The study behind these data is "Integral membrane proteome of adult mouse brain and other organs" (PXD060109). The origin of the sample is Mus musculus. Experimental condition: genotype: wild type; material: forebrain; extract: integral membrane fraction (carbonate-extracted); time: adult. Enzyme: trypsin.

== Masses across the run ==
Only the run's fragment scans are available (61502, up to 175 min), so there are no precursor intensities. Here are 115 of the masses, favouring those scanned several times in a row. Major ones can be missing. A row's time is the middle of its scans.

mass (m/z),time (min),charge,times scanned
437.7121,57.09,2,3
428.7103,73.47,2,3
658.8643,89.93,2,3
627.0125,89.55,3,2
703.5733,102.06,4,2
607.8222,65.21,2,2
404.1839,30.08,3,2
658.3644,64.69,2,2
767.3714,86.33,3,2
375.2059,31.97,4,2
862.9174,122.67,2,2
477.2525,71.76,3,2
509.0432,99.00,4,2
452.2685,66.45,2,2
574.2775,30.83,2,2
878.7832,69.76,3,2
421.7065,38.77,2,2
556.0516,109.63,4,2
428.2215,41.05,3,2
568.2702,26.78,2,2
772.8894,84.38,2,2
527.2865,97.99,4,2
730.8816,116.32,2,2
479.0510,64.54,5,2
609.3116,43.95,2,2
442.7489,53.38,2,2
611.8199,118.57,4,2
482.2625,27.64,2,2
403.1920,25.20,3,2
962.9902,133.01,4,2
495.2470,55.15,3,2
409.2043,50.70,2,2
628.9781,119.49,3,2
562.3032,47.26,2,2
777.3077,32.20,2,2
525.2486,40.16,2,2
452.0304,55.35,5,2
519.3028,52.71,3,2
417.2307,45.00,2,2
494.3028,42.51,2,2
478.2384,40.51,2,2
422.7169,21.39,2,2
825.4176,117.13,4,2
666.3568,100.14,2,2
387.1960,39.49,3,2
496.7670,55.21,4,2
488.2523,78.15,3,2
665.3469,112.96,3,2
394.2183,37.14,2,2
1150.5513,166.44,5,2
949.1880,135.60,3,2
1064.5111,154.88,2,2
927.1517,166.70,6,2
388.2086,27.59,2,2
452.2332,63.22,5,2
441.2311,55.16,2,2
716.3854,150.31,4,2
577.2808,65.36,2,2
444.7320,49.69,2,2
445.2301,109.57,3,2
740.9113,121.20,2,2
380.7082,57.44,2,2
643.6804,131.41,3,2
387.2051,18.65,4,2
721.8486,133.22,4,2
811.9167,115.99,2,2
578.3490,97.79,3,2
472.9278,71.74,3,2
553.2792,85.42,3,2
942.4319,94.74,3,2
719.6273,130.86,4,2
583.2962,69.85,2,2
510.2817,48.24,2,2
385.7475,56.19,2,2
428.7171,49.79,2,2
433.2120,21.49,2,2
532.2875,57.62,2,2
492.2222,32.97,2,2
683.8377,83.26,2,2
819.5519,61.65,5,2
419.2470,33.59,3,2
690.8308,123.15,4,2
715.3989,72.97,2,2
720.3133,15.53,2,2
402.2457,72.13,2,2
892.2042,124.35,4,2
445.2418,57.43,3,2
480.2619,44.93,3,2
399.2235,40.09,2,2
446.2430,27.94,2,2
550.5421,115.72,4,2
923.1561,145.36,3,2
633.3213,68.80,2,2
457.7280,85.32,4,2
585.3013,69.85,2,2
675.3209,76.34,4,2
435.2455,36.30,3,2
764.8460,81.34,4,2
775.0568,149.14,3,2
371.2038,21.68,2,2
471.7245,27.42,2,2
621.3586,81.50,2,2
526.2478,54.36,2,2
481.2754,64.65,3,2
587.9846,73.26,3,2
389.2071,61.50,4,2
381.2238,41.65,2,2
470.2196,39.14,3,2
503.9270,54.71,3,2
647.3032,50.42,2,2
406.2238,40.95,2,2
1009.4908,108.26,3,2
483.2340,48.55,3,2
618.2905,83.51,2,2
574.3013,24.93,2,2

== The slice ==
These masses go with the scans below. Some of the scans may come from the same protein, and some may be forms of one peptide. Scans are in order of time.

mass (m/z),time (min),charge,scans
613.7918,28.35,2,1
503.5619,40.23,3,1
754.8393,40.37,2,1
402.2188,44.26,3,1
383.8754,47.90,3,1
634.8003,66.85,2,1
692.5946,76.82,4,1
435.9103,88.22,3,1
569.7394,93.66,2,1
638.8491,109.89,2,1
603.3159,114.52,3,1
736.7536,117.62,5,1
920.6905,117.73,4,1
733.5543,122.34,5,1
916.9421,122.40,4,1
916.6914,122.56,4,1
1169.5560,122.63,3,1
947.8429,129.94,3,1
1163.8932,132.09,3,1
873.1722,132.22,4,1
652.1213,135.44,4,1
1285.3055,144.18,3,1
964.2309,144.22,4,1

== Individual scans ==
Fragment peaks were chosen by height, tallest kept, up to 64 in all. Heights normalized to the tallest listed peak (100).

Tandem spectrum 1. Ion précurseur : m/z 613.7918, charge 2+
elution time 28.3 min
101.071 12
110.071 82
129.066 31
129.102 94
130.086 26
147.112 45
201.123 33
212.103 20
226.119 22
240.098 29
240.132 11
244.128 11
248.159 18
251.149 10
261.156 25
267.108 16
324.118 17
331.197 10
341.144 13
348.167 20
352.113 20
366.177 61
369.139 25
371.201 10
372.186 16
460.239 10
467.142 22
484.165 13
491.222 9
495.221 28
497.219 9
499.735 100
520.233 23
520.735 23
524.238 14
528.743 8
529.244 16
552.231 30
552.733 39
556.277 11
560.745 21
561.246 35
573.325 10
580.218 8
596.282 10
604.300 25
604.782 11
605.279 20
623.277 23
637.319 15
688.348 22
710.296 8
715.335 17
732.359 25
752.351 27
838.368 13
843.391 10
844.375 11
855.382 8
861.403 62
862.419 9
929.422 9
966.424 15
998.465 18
First choice: EHPSTANTVDR, probability 65%; alternatively none of these, probability 35%
Protein: Mu-type opioid receptor (Oprm1, P42866), if the peptide is right
Marked peaks:
110.071 → H immonium
267.108 → b2
371.201 → y3-H2O
372.186 → y3-NH3
604.300 → y5
604.782 → prec-H2O²⁺
605.279 → prec-NH3²⁺
623.277 → b6
838.368 → b8

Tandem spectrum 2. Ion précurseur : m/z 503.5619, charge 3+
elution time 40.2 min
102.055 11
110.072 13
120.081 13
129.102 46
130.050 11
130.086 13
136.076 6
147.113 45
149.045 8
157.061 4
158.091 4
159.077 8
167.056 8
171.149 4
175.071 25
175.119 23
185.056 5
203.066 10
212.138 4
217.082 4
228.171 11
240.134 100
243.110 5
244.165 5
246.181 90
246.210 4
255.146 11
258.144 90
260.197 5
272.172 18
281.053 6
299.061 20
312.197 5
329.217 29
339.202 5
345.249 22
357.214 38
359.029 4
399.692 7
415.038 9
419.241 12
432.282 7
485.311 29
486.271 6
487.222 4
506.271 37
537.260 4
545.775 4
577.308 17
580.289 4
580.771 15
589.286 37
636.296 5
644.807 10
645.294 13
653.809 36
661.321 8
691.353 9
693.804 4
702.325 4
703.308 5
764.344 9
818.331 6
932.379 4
First choice: DSESRNENASFPR, probability 99%
Protein: Reticulon-4 (Rtn4, Q99P72)
Marked peaks:
102.055 → E immonium
120.081 → F immonium
158.091 → y1-NH3
175.071 → a2
175.119 → y1
185.056 → b2-H2O
203.066 → b2
255.146 → y2-NH3
272.172 → y2
419.241 → y3
506.271 → y4
537.260 → y9-NH3²⁺
545.775 → y9²⁺
577.308 → y5
580.289 → y10-H2O²⁺
580.771 → y10-NH3²⁺
589.286 → y10²⁺
644.807 → y11-H2O²⁺
645.294 → y11-NH3²⁺
653.809 → y11²⁺
691.353 → y6
818.331 → b7
932.379 → b8

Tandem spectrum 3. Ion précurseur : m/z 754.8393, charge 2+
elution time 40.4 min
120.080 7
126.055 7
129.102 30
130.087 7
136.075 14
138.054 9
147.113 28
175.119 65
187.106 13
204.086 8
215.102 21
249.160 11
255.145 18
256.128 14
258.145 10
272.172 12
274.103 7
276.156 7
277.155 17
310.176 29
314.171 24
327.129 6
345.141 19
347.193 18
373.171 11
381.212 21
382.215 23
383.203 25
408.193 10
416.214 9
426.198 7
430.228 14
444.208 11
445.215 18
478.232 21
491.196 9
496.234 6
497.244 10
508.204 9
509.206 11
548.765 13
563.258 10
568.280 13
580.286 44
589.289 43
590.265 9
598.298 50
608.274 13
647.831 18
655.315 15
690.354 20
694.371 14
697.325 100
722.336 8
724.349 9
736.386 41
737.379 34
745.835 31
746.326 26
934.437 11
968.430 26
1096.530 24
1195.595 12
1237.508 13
Same neutral mass as scan 2, in a different charge state and at about the same time. Shared peaks include scan 2's y1, y2 and y10²⁺.
First choice: DSESRNENASFPR, probability 99%
Protein: Reticulon-4 (Rtn4, Q99P72)
Marked peaks:
120.080 → F immonium
175.119 → y1
255.145 → y2-NH3
272.172 → y2
580.286 → y10-H2O²⁺
589.289 → y10²⁺
697.325 → y12²⁺
745.835 → prec-H2O²⁺
746.326 → prec-NH3²⁺
934.437 → y8
1237.508 → b11

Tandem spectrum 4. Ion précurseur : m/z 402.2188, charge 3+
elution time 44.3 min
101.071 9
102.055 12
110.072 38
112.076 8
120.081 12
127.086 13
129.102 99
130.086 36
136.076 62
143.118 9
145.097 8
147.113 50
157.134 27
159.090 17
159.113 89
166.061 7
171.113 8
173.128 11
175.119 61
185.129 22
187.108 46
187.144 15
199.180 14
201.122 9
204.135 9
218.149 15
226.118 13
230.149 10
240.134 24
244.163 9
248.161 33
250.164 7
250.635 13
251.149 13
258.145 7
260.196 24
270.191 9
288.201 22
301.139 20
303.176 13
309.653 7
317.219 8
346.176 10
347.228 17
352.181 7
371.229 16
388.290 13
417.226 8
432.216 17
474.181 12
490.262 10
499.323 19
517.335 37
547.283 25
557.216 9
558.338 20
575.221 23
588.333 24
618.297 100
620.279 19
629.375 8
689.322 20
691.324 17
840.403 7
First choice: DDKDTIEKLK, probability 99%
Protein: Ras-related C3 botulinum toxin substrate 1 (Rac1, P63001) (or a close relative)
Marked peaks:
102.055 → E immonium
129.102 → y1-H2O
130.086 → y1-NH3
147.113 → y1
250.164 → y4-H2O²⁺
260.196 → y2
388.290 → y3
474.181 → b4
499.323 → y4-H2O
517.335 → y4
557.216 → b5-H2O
575.221 → b5

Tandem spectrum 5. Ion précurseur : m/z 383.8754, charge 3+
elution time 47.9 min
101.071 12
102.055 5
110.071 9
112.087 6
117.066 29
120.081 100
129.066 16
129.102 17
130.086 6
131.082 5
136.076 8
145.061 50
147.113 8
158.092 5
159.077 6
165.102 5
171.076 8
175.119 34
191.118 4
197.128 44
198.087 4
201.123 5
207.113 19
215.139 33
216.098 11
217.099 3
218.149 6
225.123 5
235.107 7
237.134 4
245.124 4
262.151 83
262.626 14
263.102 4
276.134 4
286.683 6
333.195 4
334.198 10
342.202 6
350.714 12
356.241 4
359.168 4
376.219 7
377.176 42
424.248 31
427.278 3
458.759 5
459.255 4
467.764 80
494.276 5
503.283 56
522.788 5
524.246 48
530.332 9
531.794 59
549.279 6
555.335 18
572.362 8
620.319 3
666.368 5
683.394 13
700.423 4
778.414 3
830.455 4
First choice: SGASFQGALRR, probability 99%
Protein: Calcium-transporting ATPase (Atp2b2, S4R1C4)
Marked peaks:
101.071 → Q immonium
112.087 → R-NH3 immonium
117.066 → a2
120.081 → F immonium
129.066 → internal GA
131.082 → internal AS-CO
145.061 → b2
158.092 → y1-NH3
159.077 → internal AS
175.119 → y1
198.087 → b3-H2O
207.113 → internal SF-CO
216.098 → b3
217.099 → internal SF-H2O
235.107 → internal SF
276.134 → internal FQ
286.683 → y5²⁺
342.202 → y6-NH3²⁺
350.714 → y6²⁺
424.248 → y7²⁺
427.278 → y3-NH3
458.759 → y8-H2O²⁺
459.255 → y8-NH3²⁺
467.764 → y8²⁺
494.276 → y9-H2O²⁺
503.283 → y9²⁺
522.788 → y10-H2O²⁺
531.794 → y10²⁺
555.335 → y5-NH3
572.362 → y5
683.394 → y6-NH3
700.423 → y6
830.455 → y7-NH3

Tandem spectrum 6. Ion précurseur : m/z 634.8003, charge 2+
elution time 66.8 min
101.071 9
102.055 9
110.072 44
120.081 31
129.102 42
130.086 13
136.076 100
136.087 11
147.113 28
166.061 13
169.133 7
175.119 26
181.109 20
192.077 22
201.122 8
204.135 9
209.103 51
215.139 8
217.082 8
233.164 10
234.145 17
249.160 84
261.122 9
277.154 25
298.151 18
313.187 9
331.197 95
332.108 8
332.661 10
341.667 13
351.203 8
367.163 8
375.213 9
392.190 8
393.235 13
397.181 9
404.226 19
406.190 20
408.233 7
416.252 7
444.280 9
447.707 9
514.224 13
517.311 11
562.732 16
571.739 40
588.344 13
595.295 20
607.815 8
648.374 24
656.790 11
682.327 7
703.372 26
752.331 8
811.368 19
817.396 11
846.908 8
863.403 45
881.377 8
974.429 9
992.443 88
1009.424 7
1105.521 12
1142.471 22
First choice: YLEC(cam)S(fo)ALTQR, probability 90%
Protein: Ras-related C3 botulinum toxin substrate 1 (Rac1, P63001) (or a close relative)
Marked peaks:
101.071 → Q immonium
102.055 → E immonium
136.076 → Y immonium
175.119 → y1
249.160 → a2
277.154 → b2
404.226 → y3
406.190 → b3
517.311 → y4
588.344 → y5
703.372 → y6
863.403 → y7
974.429 → y8-H2O
992.443 → y8
1105.521 → y9

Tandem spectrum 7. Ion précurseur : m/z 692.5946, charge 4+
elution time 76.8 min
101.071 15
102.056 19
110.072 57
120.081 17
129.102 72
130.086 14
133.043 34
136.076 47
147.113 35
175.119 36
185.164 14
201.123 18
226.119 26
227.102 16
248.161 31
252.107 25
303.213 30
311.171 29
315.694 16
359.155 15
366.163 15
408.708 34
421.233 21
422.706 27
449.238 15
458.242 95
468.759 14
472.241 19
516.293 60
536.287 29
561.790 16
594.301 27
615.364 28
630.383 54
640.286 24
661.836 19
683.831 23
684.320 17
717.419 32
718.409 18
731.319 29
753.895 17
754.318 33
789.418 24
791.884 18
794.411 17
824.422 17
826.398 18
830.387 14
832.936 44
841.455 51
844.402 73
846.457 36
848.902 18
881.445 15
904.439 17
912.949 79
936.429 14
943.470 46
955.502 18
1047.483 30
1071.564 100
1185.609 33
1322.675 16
First choice: (fo)-SKDKEDLVC(cam)SAALHNPQESPATLTK, probability 60%; alternatively S(fo)KDKEDLVC(cam)SAALHNPQESPATLTK, probability 15%; alternatively SK(fo)DKEDLVC(cam)SAALHNPQESPATLTK, probability 10%
The fragments leave the site open.
Protein: Reticulon-4 (Rtn4, Q99P72)
Marked peaks for the leading candidate:
101.071 → Q immonium
102.056 → E immonium
110.072 → H immonium
129.102 → y1-H2O
130.086 → y1-NH3
133.043 → C(cam) immonium
147.113 → y1
226.119 → b2-H2O
227.102 → b2-NH3
248.161 → y2
252.107 → internal HN
315.694 → y6²⁺
359.155 → b3
366.163 → b6²⁺
422.706 → b7²⁺
472.241 → b8²⁺
536.287 → y10²⁺
630.383 → y6
661.836 → y12²⁺
684.320 → b18³⁺
717.419 → y7
731.319 → b6
753.895 → y14²⁺
789.418 → y15²⁺
791.884 → b14²⁺
824.422 → y16-NH3²⁺
826.398 → b7-H2O
832.936 → y16²⁺
844.402 → b7
846.457 → y8
848.902 → b15²⁺
904.439 → y17-NH3²⁺
912.949 → y17²⁺
943.470 → b8
1071.564 → y10
1185.609 → y11
1322.675 → y12

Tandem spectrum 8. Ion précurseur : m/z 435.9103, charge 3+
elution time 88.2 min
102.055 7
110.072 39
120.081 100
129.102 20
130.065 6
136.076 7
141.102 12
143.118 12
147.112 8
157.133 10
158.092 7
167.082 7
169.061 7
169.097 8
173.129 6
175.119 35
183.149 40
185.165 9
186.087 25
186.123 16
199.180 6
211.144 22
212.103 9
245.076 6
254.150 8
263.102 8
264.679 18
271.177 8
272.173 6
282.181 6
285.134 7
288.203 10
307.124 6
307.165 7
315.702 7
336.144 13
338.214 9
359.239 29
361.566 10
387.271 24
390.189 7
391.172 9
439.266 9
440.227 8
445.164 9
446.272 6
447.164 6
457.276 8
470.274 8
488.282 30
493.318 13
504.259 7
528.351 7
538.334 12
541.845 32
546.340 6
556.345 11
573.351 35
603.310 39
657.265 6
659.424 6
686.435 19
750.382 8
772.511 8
First choice: (cam)-GLKTVFDEAIR, probability 55%; alternatively GLK(cam)TVFDEAIR, probability 20%; alternatively none of these, probability 25%
The fragments leave the site open.
Protein: Ras-related C3 botulinum toxin substrate 1 (Rac1, P63001) (or a close relative), if the peptide is right
Marked peaks for the leading candidate:
102.055 → E immonium
120.081 → F immonium
158.092 → y1-NH3
175.119 → y1
271.177 → y2-NH3
288.203 → y2
359.239 → y3
439.266 → b4-H2O
457.276 → b4
470.274 → y4-H2O
488.282 → y4
528.351 → a5
538.334 → b5-H2O
556.345 → b5
603.310 → y5
750.382 → y6

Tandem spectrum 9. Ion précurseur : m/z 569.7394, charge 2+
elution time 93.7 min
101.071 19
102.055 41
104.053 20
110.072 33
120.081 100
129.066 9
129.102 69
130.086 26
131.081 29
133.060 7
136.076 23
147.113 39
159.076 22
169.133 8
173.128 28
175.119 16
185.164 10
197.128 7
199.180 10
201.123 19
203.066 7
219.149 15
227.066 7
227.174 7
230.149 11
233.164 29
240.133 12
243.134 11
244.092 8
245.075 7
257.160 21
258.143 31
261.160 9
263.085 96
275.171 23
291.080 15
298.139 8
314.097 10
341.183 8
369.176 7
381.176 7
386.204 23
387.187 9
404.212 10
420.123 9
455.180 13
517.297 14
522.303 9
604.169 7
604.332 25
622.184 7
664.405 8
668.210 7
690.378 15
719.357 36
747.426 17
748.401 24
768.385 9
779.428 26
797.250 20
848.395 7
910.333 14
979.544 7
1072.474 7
First choice: C(pyrocam)FEDSLEQK, probability 75%; alternatively none of these, probability 25%
Protein: Reticulon-4 (Rtn4, Q99P72), if the peptide is right
Marked peaks:
101.071 → Q immonium
102.055 → E immonium
120.081 → F immonium
129.102 → y1-H2O
130.086 → y1-NH3
147.113 → y1
257.160 → y2-H2O
258.143 → y2-NH3
263.085 → a2
275.171 → y2
291.080 → b2
386.204 → y3-H2O
387.187 → y3-NH3
404.212 → y3
420.123 → b3
517.297 → y4
604.169 → b5-H2O
604.332 → y5
622.184 → b5
719.357 → y6
848.395 → y7

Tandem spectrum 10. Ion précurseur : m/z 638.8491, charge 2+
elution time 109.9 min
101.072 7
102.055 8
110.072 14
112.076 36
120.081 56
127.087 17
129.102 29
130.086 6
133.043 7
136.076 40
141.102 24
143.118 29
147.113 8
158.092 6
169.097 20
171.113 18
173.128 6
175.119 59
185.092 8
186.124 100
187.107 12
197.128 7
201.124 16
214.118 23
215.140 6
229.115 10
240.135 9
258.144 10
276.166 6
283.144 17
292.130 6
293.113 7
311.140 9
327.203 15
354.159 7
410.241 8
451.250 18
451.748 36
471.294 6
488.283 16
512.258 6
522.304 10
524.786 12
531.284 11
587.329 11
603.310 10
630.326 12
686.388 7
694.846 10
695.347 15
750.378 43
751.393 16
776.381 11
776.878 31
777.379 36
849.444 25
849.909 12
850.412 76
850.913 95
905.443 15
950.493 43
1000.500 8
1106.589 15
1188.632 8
First choice: GLK(fo)TVFDEAIR, probability 90%
Protein: Ras-related C3 botulinum toxin substrate 1 (Rac1, P63001) (or a close relative)
Marked peaks:
102.055 → E immonium
120.081 → F immonium
143.118 → a2
158.092 → y1-NH3
171.113 → b2
175.119 → y1
327.203 → b3
410.241 → b4-H2O
488.283 → y4
603.310 → y5
750.378 → y6
849.444 → y7
950.493 → y8
1106.589 → y9

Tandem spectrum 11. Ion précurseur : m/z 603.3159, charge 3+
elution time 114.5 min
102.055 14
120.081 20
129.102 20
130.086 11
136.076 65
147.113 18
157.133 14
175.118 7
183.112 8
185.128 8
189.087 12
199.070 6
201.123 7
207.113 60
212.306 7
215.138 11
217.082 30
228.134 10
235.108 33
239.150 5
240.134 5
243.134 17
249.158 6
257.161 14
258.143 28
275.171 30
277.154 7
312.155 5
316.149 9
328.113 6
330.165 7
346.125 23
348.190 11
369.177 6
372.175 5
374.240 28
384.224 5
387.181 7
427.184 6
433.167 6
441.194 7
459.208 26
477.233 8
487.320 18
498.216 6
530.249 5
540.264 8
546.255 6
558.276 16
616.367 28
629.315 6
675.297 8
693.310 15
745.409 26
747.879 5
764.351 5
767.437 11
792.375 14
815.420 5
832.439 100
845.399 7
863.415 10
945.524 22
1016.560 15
First choice: AYLESEVAISEELVQK, probability 99%
Protein: Reticulon-4 (Rtn4, Q99P72)
Marked peaks:
102.055 → E immonium
129.102 → y1-H2O
130.086 → y1-NH3
136.076 → Y immonium
147.113 → y1
157.133 → internal AI-CO
183.112 → internal IS-H2O
185.128 → internal AI
189.087 → internal ES-CO
199.070 → internal ES-H2O
201.123 → internal IS
207.113 → a2
215.138 → internal LE-CO
217.082 → internal ES
228.134 → internal VQ
235.108 → b2
243.134 → internal LE
249.158 → internal YL-CO
257.161 → y2-H2O
258.143 → y2-NH3
275.171 → y2
277.154 → internal YL
312.155 → internal LES-H2O
316.149 → internal SEV
328.113 → internal ESE-H2O
330.165 → internal LES
346.125 → internal ESE
348.190 → b3
372.175 → internal EEL
374.240 → y3
459.208 → internal LESE
477.233 → b4
487.320 → y4
546.255 → b5-H2O
616.367 → y5
675.297 → b6-H2O
693.310 → b6
745.409 → y6
792.375 → b7
815.420 → y7-NH3
832.439 → y7
845.399 → b8-H2O
863.415 → b8
945.524 → y8
1016.560 → y9

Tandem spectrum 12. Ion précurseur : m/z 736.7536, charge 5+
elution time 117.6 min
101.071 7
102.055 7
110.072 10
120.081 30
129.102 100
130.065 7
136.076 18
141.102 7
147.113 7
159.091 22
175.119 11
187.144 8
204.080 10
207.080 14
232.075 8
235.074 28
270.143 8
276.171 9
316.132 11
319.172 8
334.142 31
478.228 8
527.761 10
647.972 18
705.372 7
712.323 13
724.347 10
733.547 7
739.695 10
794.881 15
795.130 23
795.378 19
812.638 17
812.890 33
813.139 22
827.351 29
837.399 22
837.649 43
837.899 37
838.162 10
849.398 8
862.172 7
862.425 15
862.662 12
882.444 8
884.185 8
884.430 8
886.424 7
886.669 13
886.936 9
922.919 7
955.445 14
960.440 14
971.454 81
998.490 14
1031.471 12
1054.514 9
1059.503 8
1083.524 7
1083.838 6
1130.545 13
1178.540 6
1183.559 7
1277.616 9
First choice: M(ox)SVVAPVREEYADFKPFEQAWEVKDTYEGSR, probability 99%
Protein: Reticulon-4 (Rtn4, Q99P72)
Marked peaks:
101.071 → Q immonium
102.055 → E immonium
120.081 → F immonium
136.076 → Y immonium
159.091 → W immonium
175.119 → y1
207.080 → a2
235.074 → b2
270.143 → b3-CH4SO
316.132 → b3-H2O
319.172 → y3
334.142 → b3
478.228 → y8²⁺
527.761 → y9²⁺
647.972 → y16³⁺
712.323 → y6
739.695 → y18³⁺
827.351 → y7
849.398 → y14²⁺
922.919 → y15²⁺
955.445 → y8
971.454 → y16²⁺
1054.514 → y9
1059.503 → y26³⁺
1183.559 → y10
1277.616 → b11

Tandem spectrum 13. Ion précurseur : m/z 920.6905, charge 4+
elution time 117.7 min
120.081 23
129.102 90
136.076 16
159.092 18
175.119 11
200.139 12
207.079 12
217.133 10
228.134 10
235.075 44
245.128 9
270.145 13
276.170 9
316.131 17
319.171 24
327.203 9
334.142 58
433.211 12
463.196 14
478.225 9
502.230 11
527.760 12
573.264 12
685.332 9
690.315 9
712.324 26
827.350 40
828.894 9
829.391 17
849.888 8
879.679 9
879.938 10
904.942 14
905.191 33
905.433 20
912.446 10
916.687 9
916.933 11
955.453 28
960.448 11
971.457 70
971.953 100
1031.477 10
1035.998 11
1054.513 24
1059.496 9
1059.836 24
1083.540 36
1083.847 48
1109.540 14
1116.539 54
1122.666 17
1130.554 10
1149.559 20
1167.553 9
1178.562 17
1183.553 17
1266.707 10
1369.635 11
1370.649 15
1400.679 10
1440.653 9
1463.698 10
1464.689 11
The same neutral mass as scan 12, in a different charge state and at about the same time. Recurring here: scan 12's y7, y8, y8²⁺, y9, y9²⁺, y10, y16²⁺ and y26³⁺.
First choice: M(ox)SVVAPVREEYADFKPFEQAWEVKDTYEGSR, probability 99%
Protein: Reticulon-4 (Rtn4, Q99P72)
Marked peaks:
120.081 → F immonium
136.076 → Y immonium
159.092 → W immonium
175.119 → y1
207.079 → a2
235.075 → b2
245.128 → y2-NH3
270.145 → b3-CH4SO
316.131 → b3-H2O
319.171 → y3
334.142 → b3
433.211 → b4
478.225 → y8²⁺
502.230 → internal PFEQ
527.760 → y9²⁺
573.264 → internal PFEQA
712.324 → y6
827.350 → y7
955.453 → y8
971.457 → y16²⁺
971.953 → y16²⁺ iso1
1054.513 → y9
1059.496 → y26³⁺
1059.836 → y26³⁺ iso1
1183.553 → y10
1369.635 → y11
1370.649 → y11 iso1
1440.653 → y12
1463.698 → b13
1464.689 → b13 iso1

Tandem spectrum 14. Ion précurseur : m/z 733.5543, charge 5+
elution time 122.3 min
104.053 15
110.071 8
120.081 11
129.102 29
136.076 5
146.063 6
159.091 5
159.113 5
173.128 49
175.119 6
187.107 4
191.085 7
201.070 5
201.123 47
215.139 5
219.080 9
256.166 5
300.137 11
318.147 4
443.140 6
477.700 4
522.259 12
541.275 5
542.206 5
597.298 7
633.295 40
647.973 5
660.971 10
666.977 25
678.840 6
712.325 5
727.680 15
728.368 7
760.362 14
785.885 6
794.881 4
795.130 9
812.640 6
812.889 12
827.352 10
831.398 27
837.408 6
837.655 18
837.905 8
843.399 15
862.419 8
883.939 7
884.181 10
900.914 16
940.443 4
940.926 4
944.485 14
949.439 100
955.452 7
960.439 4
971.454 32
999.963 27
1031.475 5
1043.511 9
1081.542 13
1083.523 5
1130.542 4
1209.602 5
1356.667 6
Relative to scan 12, the neutral mass is about 16.00 Da lighter. Shared peaks include that scan's y1, y6, y7, y8, y16²⁺ and y16³⁺. Moved by the same mass: scan 12's b2 to 219.080, b3 to 318.147.
First choice: MSVVAPVREEYADFKPFEQAWEVKDTYEGSR, probability 60%; alternatively none of these, probability 40%
Protein: Reticulon-4 (Rtn4, Q99P72), if the peptide is right
Marked peaks:
104.053 → M immonium
120.081 → F immonium
136.076 → Y immonium
159.091 → W immonium
175.119 → y1
191.085 → a2
201.070 → b2-H2O
219.080 → b2
300.137 → b3-H2O
318.147 → b3
541.275 → b10-NH3²⁺
647.973 → y16³⁺
712.325 → y6
827.352 → y7
955.452 → y8
971.454 → y16²⁺
1081.542 → b10-NH3
Likely also present: SLTPDDDVFQHLAYTYASR (3+, m/z 733.68): b2 201.123, y5 597.298, y6 760.362, y7 831.398, y8 944.485, y10 1209.602, y11 1356.667

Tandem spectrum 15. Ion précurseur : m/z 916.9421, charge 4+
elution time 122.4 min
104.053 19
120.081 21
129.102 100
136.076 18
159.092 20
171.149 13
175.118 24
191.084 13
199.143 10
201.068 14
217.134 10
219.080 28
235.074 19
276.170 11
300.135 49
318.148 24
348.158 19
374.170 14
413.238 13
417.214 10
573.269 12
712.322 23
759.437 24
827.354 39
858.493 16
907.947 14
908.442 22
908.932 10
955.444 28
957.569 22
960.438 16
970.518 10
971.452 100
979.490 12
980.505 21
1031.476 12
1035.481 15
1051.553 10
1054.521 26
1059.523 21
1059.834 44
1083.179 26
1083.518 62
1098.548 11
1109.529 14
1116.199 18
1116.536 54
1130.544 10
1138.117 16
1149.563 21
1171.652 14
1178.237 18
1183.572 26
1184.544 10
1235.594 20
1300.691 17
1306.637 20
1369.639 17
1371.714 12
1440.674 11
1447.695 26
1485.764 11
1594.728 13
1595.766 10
First choice: MSVVAPVREEYADFKPFEQAWEVKDTYEGSR with an M+1 precursor, probability 99%
Protein: Reticulon-4 (Rtn4, Q99P72)
Marked peaks:
104.053 → M immonium
120.081 → F immonium
136.076 → Y immonium
159.092 → W immonium
171.149 → internal VV-CO
175.118 → y1
191.084 → a2
199.143 → internal VV
201.068 → b2-H2O
219.080 → b2
276.170 → internal FK
300.135 → b3-H2O
318.148 → b3
348.158 → y6-NH3²⁺
374.170 → internal PFE
417.214 → b4
573.269 → internal PFEQA
712.322 → y6
827.354 → y7
955.444 → y8
971.452 → y16²⁺
1035.481 → y17²⁺
1054.521 → y9
1059.523 → y26³⁺
1083.179 → y27³⁺
1083.518 → y27³⁺ iso1
1098.548 → b10
1116.199 → y28³⁺
1116.536 → y28³⁺ iso1
1178.237 → y30³⁺
1183.572 → y10
1369.639 → y11
1440.674 → y12
1447.695 → b13
1594.728 → b14

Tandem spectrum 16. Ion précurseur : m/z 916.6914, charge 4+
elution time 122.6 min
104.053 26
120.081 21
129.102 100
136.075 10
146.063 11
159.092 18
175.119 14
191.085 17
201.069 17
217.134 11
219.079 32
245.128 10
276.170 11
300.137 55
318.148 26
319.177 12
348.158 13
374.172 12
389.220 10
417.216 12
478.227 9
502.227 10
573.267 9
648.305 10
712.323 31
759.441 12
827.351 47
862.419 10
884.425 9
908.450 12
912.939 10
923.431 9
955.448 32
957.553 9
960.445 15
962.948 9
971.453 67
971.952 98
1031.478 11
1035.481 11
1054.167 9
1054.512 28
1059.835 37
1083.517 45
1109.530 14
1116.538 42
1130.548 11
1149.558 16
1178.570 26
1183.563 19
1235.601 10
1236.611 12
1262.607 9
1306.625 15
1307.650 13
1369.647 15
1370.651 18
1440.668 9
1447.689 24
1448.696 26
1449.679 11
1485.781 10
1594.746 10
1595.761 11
Compared with scan 12, this peptide measures about 16.00 Da lighter. The peaks in common include scan 12's y3, y6, y7, y8, y8²⁺, y9, y10 and y16²⁺. Shifted by that mass: scan 12's b2 to 219.079, b3 to 318.148.
First choice: MSVVAPVREEYADFKPFEQAWEVKDTYEGSR, probability 99%
Protein: Reticulon-4 (Rtn4, Q99P72)
Marked peaks:
104.053 → M immonium
120.081 → F immonium
136.075 → Y immonium
159.092 → W immonium
175.119 → y1
191.085 → a2
201.069 → b2-H2O
219.079 → b2
245.128 → y2-NH3
276.170 → internal FK
300.137 → b3-H2O
318.148 → b3
319.177 → y3
348.158 → y6-NH3²⁺
374.172 → internal PFE
389.220 → a4
417.216 → b4
478.227 → y8²⁺
502.227 → internal PFEQ
573.267 → internal PFEQA
712.323 → y6
827.351 → y7
955.448 → y8
962.948 → y16-NH3²⁺
971.453 → y16²⁺
971.952 → y16²⁺ iso1
1054.512 → y9
1183.563 → y10
1369.647 → y11
1370.651 → y11 iso1
1440.668 → y12
1447.689 → b13
1448.696 → b13 iso1
1594.746 → b14
1595.761 → b14 iso1

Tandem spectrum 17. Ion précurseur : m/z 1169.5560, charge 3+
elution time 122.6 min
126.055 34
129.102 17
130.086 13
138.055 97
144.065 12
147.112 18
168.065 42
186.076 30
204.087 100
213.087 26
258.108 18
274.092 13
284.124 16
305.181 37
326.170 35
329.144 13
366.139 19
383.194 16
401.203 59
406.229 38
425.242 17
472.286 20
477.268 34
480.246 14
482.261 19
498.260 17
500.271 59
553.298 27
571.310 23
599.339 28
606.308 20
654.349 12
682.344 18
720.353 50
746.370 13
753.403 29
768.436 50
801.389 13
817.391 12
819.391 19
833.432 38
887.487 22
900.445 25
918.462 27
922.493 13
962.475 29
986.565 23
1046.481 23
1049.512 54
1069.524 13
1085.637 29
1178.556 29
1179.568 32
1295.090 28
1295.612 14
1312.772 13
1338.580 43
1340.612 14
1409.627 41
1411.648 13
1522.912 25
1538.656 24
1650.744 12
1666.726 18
First choice: VTEAVVATM(ox)PEGLTPDLVQEAC(cam)ESELNEATGTK with an M+1 precursor, probability 85%; alternatively none of these, probability 15%
Protein: Reticulon-4 (Rtn4, Q99P72)
Marked peaks:
129.102 → y1-H2O
130.086 → y1-NH3
147.112 → y1
213.087 → internal PD
258.108 → internal QE
284.124 → internal PEG
305.181 → y3
326.170 → internal PDL
329.144 → internal QEA
383.194 → b4-H2O
401.203 → b4
406.229 → y4
425.242 → internal PDLV
477.268 → y5
482.261 → b5-H2O
500.271 → b5
553.298 → internal PDLVQ
599.339 → b6
606.308 → y6
682.344 → internal PDLVQE
720.353 → y7
753.403 → b8-H2O
833.432 → y8
900.445 → b9-H2O
918.462 → b9
962.475 → y9
1049.512 → y10
1178.556 → y11
1179.568 → y11 iso1
1338.580 → y12
1409.627 → y13
1538.656 → y14
1666.726 → y15

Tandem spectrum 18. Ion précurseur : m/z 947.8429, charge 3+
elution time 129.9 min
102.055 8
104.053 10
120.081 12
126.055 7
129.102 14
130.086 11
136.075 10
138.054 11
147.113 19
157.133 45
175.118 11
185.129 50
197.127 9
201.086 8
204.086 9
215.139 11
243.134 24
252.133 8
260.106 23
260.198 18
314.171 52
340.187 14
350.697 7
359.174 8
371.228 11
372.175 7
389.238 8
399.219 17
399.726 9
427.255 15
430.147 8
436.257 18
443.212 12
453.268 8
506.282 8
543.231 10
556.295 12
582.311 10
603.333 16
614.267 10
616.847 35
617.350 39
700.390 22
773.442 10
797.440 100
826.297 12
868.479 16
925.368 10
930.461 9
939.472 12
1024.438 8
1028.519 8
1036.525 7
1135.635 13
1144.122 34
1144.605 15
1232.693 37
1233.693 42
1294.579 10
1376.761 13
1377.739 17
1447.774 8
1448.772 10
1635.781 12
First choice: ALELEPLELEGSLAGSPPGLAPPPPPHR, probability 99%
Protein: Proline-rich protein 7 (Prr7, Q3V0I2)
Marked peaks:
102.055 → E immonium
157.133 → a2
175.118 → y1
185.129 → b2
215.139 → internal LE-CO
243.134 → internal LE
252.133 → internal PPG
314.171 → b3
340.187 → internal LEP
350.697 → y6²⁺
372.175 → internal ELE
399.219 → y7²⁺
427.255 → b4
436.257 → internal PPGLA
453.268 → internal LEPL
506.282 → y4
556.295 → b5
582.311 → internal PLELE
603.333 → y5
616.847 → y12²⁺
617.350 → y12²⁺ iso1
700.390 → y6
797.440 → y7
868.479 → y8
1135.635 → y11
1232.693 → y12
1233.693 → y12 iso1
1376.761 → y14
1447.774 → y15
1448.772 → y15 iso1

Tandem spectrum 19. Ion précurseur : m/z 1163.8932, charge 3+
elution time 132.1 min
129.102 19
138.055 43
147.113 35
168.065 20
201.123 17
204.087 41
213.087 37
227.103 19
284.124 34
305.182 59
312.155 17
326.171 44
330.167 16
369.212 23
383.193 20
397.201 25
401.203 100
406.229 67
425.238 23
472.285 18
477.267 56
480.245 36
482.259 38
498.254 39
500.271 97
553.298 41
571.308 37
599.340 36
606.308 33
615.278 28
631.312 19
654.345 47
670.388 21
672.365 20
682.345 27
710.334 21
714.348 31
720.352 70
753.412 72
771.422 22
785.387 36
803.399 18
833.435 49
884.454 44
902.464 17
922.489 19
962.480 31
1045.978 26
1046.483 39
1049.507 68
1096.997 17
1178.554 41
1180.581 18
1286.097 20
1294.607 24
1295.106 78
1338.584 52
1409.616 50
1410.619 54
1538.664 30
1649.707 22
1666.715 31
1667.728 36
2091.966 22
First choice: VTEAVVATMPEGLTPDLVQEAC(cam)ESELNEATGTK, probability 99%
Protein: Reticulon-4 (Rtn4, Q99P72)
Marked peaks:
129.102 → y1-H2O
147.113 → y1
201.123 → b2
213.087 → internal PD
227.103 → internal PE
284.124 → internal PEG
305.182 → y3
312.155 → b3-H2O
326.171 → internal PDL
330.167 → b3
369.212 → internal GLTP
383.193 → b4-H2O
401.203 → b4
406.229 → y4
425.238 → internal PDLV
477.267 → y5
482.259 → b5-H2O
498.254 → internal PEGLT
500.271 → b5
553.298 → internal PDLVQ
599.340 → b6
606.308 → y6
682.345 → internal PDLVQE
720.352 → y7
753.412 → b8-H2O
771.422 → b8
833.435 → y8
884.454 → b9-H2O
902.464 → b9
962.480 → y9
1045.978 → y19²⁺
1046.483 → y19²⁺ iso1
1049.507 → y10
1178.554 → y11
1286.097 → y24-NH3²⁺
1294.607 → y24²⁺
1338.584 → y12
1409.616 → y13
1410.619 → y13 iso1
1538.664 → y14
1649.707 → y15-NH3
1666.715 → y15
1667.728 → y15 iso1

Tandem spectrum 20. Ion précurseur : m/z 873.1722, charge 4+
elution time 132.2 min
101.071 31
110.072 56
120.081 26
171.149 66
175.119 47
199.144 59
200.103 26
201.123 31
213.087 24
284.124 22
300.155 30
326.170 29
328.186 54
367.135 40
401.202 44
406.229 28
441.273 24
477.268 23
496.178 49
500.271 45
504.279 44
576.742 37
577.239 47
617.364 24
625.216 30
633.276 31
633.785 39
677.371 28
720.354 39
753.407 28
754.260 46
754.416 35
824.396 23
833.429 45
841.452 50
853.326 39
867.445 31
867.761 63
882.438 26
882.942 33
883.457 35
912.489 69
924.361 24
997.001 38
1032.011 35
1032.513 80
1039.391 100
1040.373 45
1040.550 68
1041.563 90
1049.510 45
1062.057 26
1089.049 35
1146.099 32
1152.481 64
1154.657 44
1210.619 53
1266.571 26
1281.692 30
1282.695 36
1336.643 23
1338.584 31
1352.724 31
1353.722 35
The same neutral mass as scan 19, in a different charge state and at about the same time. The peaks in common include scan 19's b4, b5, y4, y5, y7, y8, y10 and y12.
First choice: VTEAVVATMPEGLTPDLVQEAC(cam)ESELNEATGTK, probability 90%
Protein: Reticulon-4 (Rtn4, Q99P72)
Marked peaks:
101.071 → Q immonium
201.123 → b2
401.202 → b4
406.229 → y4
477.268 → y5
500.271 → b5
720.354 → y7
753.407 → b8-H2O
833.429 → y8
1049.510 → y10
1338.584 → y12

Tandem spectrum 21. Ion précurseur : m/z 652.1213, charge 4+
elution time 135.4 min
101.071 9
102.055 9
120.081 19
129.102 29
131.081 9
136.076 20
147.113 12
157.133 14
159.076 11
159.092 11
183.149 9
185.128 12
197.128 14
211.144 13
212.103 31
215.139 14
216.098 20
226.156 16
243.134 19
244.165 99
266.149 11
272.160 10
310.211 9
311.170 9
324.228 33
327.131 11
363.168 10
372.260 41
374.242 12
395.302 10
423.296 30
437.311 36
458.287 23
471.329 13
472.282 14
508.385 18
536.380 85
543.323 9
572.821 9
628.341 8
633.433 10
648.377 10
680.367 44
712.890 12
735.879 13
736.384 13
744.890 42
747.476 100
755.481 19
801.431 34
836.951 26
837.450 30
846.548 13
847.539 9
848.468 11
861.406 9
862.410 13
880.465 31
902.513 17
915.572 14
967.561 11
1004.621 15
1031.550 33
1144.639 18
First choice: VPLLLPNVSALESQIEM(ox)GNIVKPK, probability 95%; alternatively PVLLLPNVSALESQIEM(ox)GNIVKPK, probability 5%
These differ by one swap of neighbours.
Protein: Reticulon-4 (Rtn4, Q99P72)
Marked peaks for the leading candidate:
101.071 → Q immonium
102.055 → E immonium
129.102 → y1-H2O
131.081 → internal SA-CO
147.113 → y1
157.133 → internal AL-CO
159.076 → internal SA
183.149 → internal PL-CO
185.128 → internal AL
197.128 → b2
211.144 → internal PL
212.103 → internal PN
215.139 → internal LE-CO
216.098 → internal SQ
226.156 → y2-H2O
243.134 → internal LE
244.165 → y2
272.160 → internal SAL
310.211 → b3
311.170 → internal PNV
324.228 → internal PLL
372.260 → y3
395.302 → a4
423.296 → b4
437.311 → internal PLLL
471.329 → y4
508.385 → a5
536.380 → b5
572.821 → y10²⁺
628.341 → y11-NH3²⁺
633.433 → b6
680.367 → y12²⁺
712.890 → y13-CH4SO²⁺
735.879 → y13-H2O²⁺
736.384 → y13-H2O²⁺ iso1
744.890 → y13²⁺
747.476 → b7
755.481 → y7
801.431 → y14²⁺
836.951 → y15²⁺
837.450 → y15²⁺ iso1
846.548 → b8
848.468 → y16-CH4SO²⁺
880.465 → y16²⁺
902.513 → y8
915.572 → b9-H2O
967.561 → y9-CH4SO
1004.621 → b10
1031.550 → y9
1144.639 → y10

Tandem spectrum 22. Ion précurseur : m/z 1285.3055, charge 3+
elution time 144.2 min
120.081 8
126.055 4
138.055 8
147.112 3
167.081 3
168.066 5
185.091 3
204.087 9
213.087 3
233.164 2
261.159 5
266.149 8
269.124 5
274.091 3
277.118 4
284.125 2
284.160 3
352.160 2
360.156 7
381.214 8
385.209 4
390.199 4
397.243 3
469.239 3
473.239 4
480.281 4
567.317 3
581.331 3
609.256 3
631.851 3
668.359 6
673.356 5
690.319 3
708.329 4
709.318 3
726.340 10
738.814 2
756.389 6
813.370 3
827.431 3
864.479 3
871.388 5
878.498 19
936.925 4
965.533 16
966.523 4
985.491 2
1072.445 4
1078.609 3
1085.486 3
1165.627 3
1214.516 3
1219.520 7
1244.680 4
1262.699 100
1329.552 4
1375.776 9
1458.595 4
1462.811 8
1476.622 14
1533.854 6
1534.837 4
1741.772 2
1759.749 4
First choice: EQPGNTVSSGQEDFPSVLFETAASLPSLSPLSTVSFK, probability 99%
Protein: Reticulon-4 (Rtn4, Q99P72)
Marked peaks:
120.081 → F immonium
147.112 → y1
167.081 → internal PS-H2O
185.091 → internal PS
233.164 → internal LF-CO
261.159 → internal LF
266.149 → internal PSV-H2O
269.124 → internal PGN
277.118 → internal FE
284.160 → internal PSV
360.156 → internal DFP
381.214 → y3
385.209 → internal SLPS
390.199 → internal LFE
397.243 → internal PSVL
469.239 → internal PGNTV
480.281 → y4
581.331 → y5
609.256 → b6-H2O
631.851 → y12²⁺
668.359 → y6
673.356 → internal PSVLFE
708.329 → b7-H2O
709.318 → b7-NH3
726.340 → b7
813.370 → b8
878.498 → y8
965.533 → y9
1078.609 → y10
1085.486 → b11
1165.627 → y11
1214.516 → b12
1244.680 → y12-H2O
1262.699 → y12
1329.552 → b13
1375.776 → y13
1458.595 → b14-H2O
1462.811 → y14
1476.622 → b14
1533.854 → y15
1741.772 → b17-H2O
1759.749 → b17

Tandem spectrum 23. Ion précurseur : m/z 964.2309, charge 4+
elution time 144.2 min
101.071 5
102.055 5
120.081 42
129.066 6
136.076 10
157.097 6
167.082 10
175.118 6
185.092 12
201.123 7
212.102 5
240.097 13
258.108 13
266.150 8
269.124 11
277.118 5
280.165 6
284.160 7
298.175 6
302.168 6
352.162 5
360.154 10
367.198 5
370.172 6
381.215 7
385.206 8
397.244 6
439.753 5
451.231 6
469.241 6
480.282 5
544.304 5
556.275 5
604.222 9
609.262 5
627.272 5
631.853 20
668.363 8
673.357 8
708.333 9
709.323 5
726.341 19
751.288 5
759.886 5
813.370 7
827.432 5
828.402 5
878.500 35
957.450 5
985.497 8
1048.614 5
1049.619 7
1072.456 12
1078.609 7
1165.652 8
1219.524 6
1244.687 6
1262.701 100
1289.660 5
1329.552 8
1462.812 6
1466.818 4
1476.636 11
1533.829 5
The same neutral mass as scan 22, in a different charge state and at about the same time. The peaks in common include scan 22's y4, y6, y8, y10, y11, y12, y12²⁺ and y14.
First choice: EQPGNTVSSGQEDFPSVLFETAASLPSLSPLSTVSFK, probability 90%
Protein: Reticulon-4 (Rtn4, Q99P72)
Marked peaks:
101.071 → Q immonium
102.055 → a1
120.081 → F immonium
157.097 → internal PS-CO
167.082 → internal PS-H2O
185.092 → internal PS
201.123 → internal TV
240.097 → b2-H2O
258.108 → b2
266.150 → internal PSV-H2O
269.124 → internal PGN
277.118 → internal FE
280.165 → internal SLP-H2O
284.160 → internal PSV
298.175 → internal SLP
302.168 → internal LST
360.154 → internal DFP
370.172 → internal PGNT
381.215 → y3
385.206 → internal SLPS
397.244 → internal PSVL
439.753 → y8²⁺
469.241 → internal PGNTV
480.282 → y4
556.275 → internal PGNTVS
609.262 → b6-H2O
627.272 → b6
631.853 → y12²⁺
668.363 → y6
673.357 → internal PSVLFE
708.333 → b7-H2O
709.323 → b7-NH3
726.341 → b7
813.370 → b8
878.500 → y8
1078.609 → y10
1165.652 → y11
1244.687 → y12-H2O
1262.701 → y12
1329.552 → b13
1462.812 → y14
1476.636 → b14

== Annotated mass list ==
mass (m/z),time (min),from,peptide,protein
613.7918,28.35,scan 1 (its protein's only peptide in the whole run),EHPSTANTVDR (uncertain),"Oprm1, if the peptide is right (rests on one peptide)"
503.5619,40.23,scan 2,DSESRNENASFPR,Rtn4
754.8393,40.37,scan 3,DSESRNENASFPR,Rtn4
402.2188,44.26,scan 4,DDKDTIEKLK,Rac1 (or a close relative)
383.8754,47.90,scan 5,SGASFQGALRR,Atp2b2
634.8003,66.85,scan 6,YLEC(cam)S(fo)ALTQR,Rac1 (or a close relative)
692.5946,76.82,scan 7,(fo)-SKDKEDLVC(cam)SAALHNPQESPATLTK (site uncertain),Rtn4
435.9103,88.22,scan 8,(cam)-GLKTVFDEAIR (uncertain),"Rac1 (or a close relative), if the peptide is right"
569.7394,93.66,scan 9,C(pyrocam)FEDSLEQK (uncertain),"Rtn4, if the peptide is right"
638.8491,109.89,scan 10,GLK(fo)TVFDEAIR,Rac1 (or a close relative)
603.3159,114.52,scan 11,AYLESEVAISEELVQK,Rtn4
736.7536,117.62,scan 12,M(ox)SVVAPVREEYADFKPFEQAWEVKDTYEGSR,Rtn4
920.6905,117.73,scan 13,M(ox)SVVAPVREEYADFKPFEQAWEVKDTYEGSR,Rtn4
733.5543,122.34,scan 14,MSVVAPVREEYADFKPFEQAWEVKDTYEGSR (uncertain),"Rtn4, if the peptide is right"
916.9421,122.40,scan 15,MSVVAPVREEYADFKPFEQAWEVKDTYEGSR with an M+1 precursor,Rtn4
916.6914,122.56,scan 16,MSVVAPVREEYADFKPFEQAWEVKDTYEGSR,Rtn4
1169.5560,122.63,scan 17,VTEAVVATM(ox)PEGLTPDLVQEAC(cam)ESELNEATGTK with an M+1 precursor,Rtn4
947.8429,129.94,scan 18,ALELEPLELEGSLAGSPPGLAPPPPPHR,Prr7
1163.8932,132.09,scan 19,VTEAVVATMPEGLTPDLVQEAC(cam)ESELNEATGTK,Rtn4
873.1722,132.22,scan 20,VTEAVVATMPEGLTPDLVQEAC(cam)ESELNEATGTK,Rtn4
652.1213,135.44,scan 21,VPLLLPNVSALESQIEM(ox)GNIVKPK,Rtn4
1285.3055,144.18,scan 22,EQPGNTVSSGQEDFPSVLFETAASLPSLSPLSTVSFK,Rtn4
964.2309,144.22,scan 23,EQPGNTVSSGQEDFPSVLFETAASLPSLSPLSTVSFK,Rtn4

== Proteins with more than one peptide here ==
- Scans 2, 3, 7, 11, 12, 13, 15, 16, 17, 19, 20, 21, 22 and 23: 7 peptides of Reticulon-4 (Rtn4, Q99P72). These scans cover residues 195-231, 311-335, 357-387, 417-429, 516-548, 918-941 and 1045-1060 of its 1162 residues. Scans 9 and 14 may belong here too.
- Scans 4, 6 and 10: 3 peptides of Ras-related C3 botulinum toxin substrate 1 (Rac1, P63001). These scans cover residues 121-130 and 154-174 of its 192 residues. Each could also come from a close relative. Scan 8 may belong here too.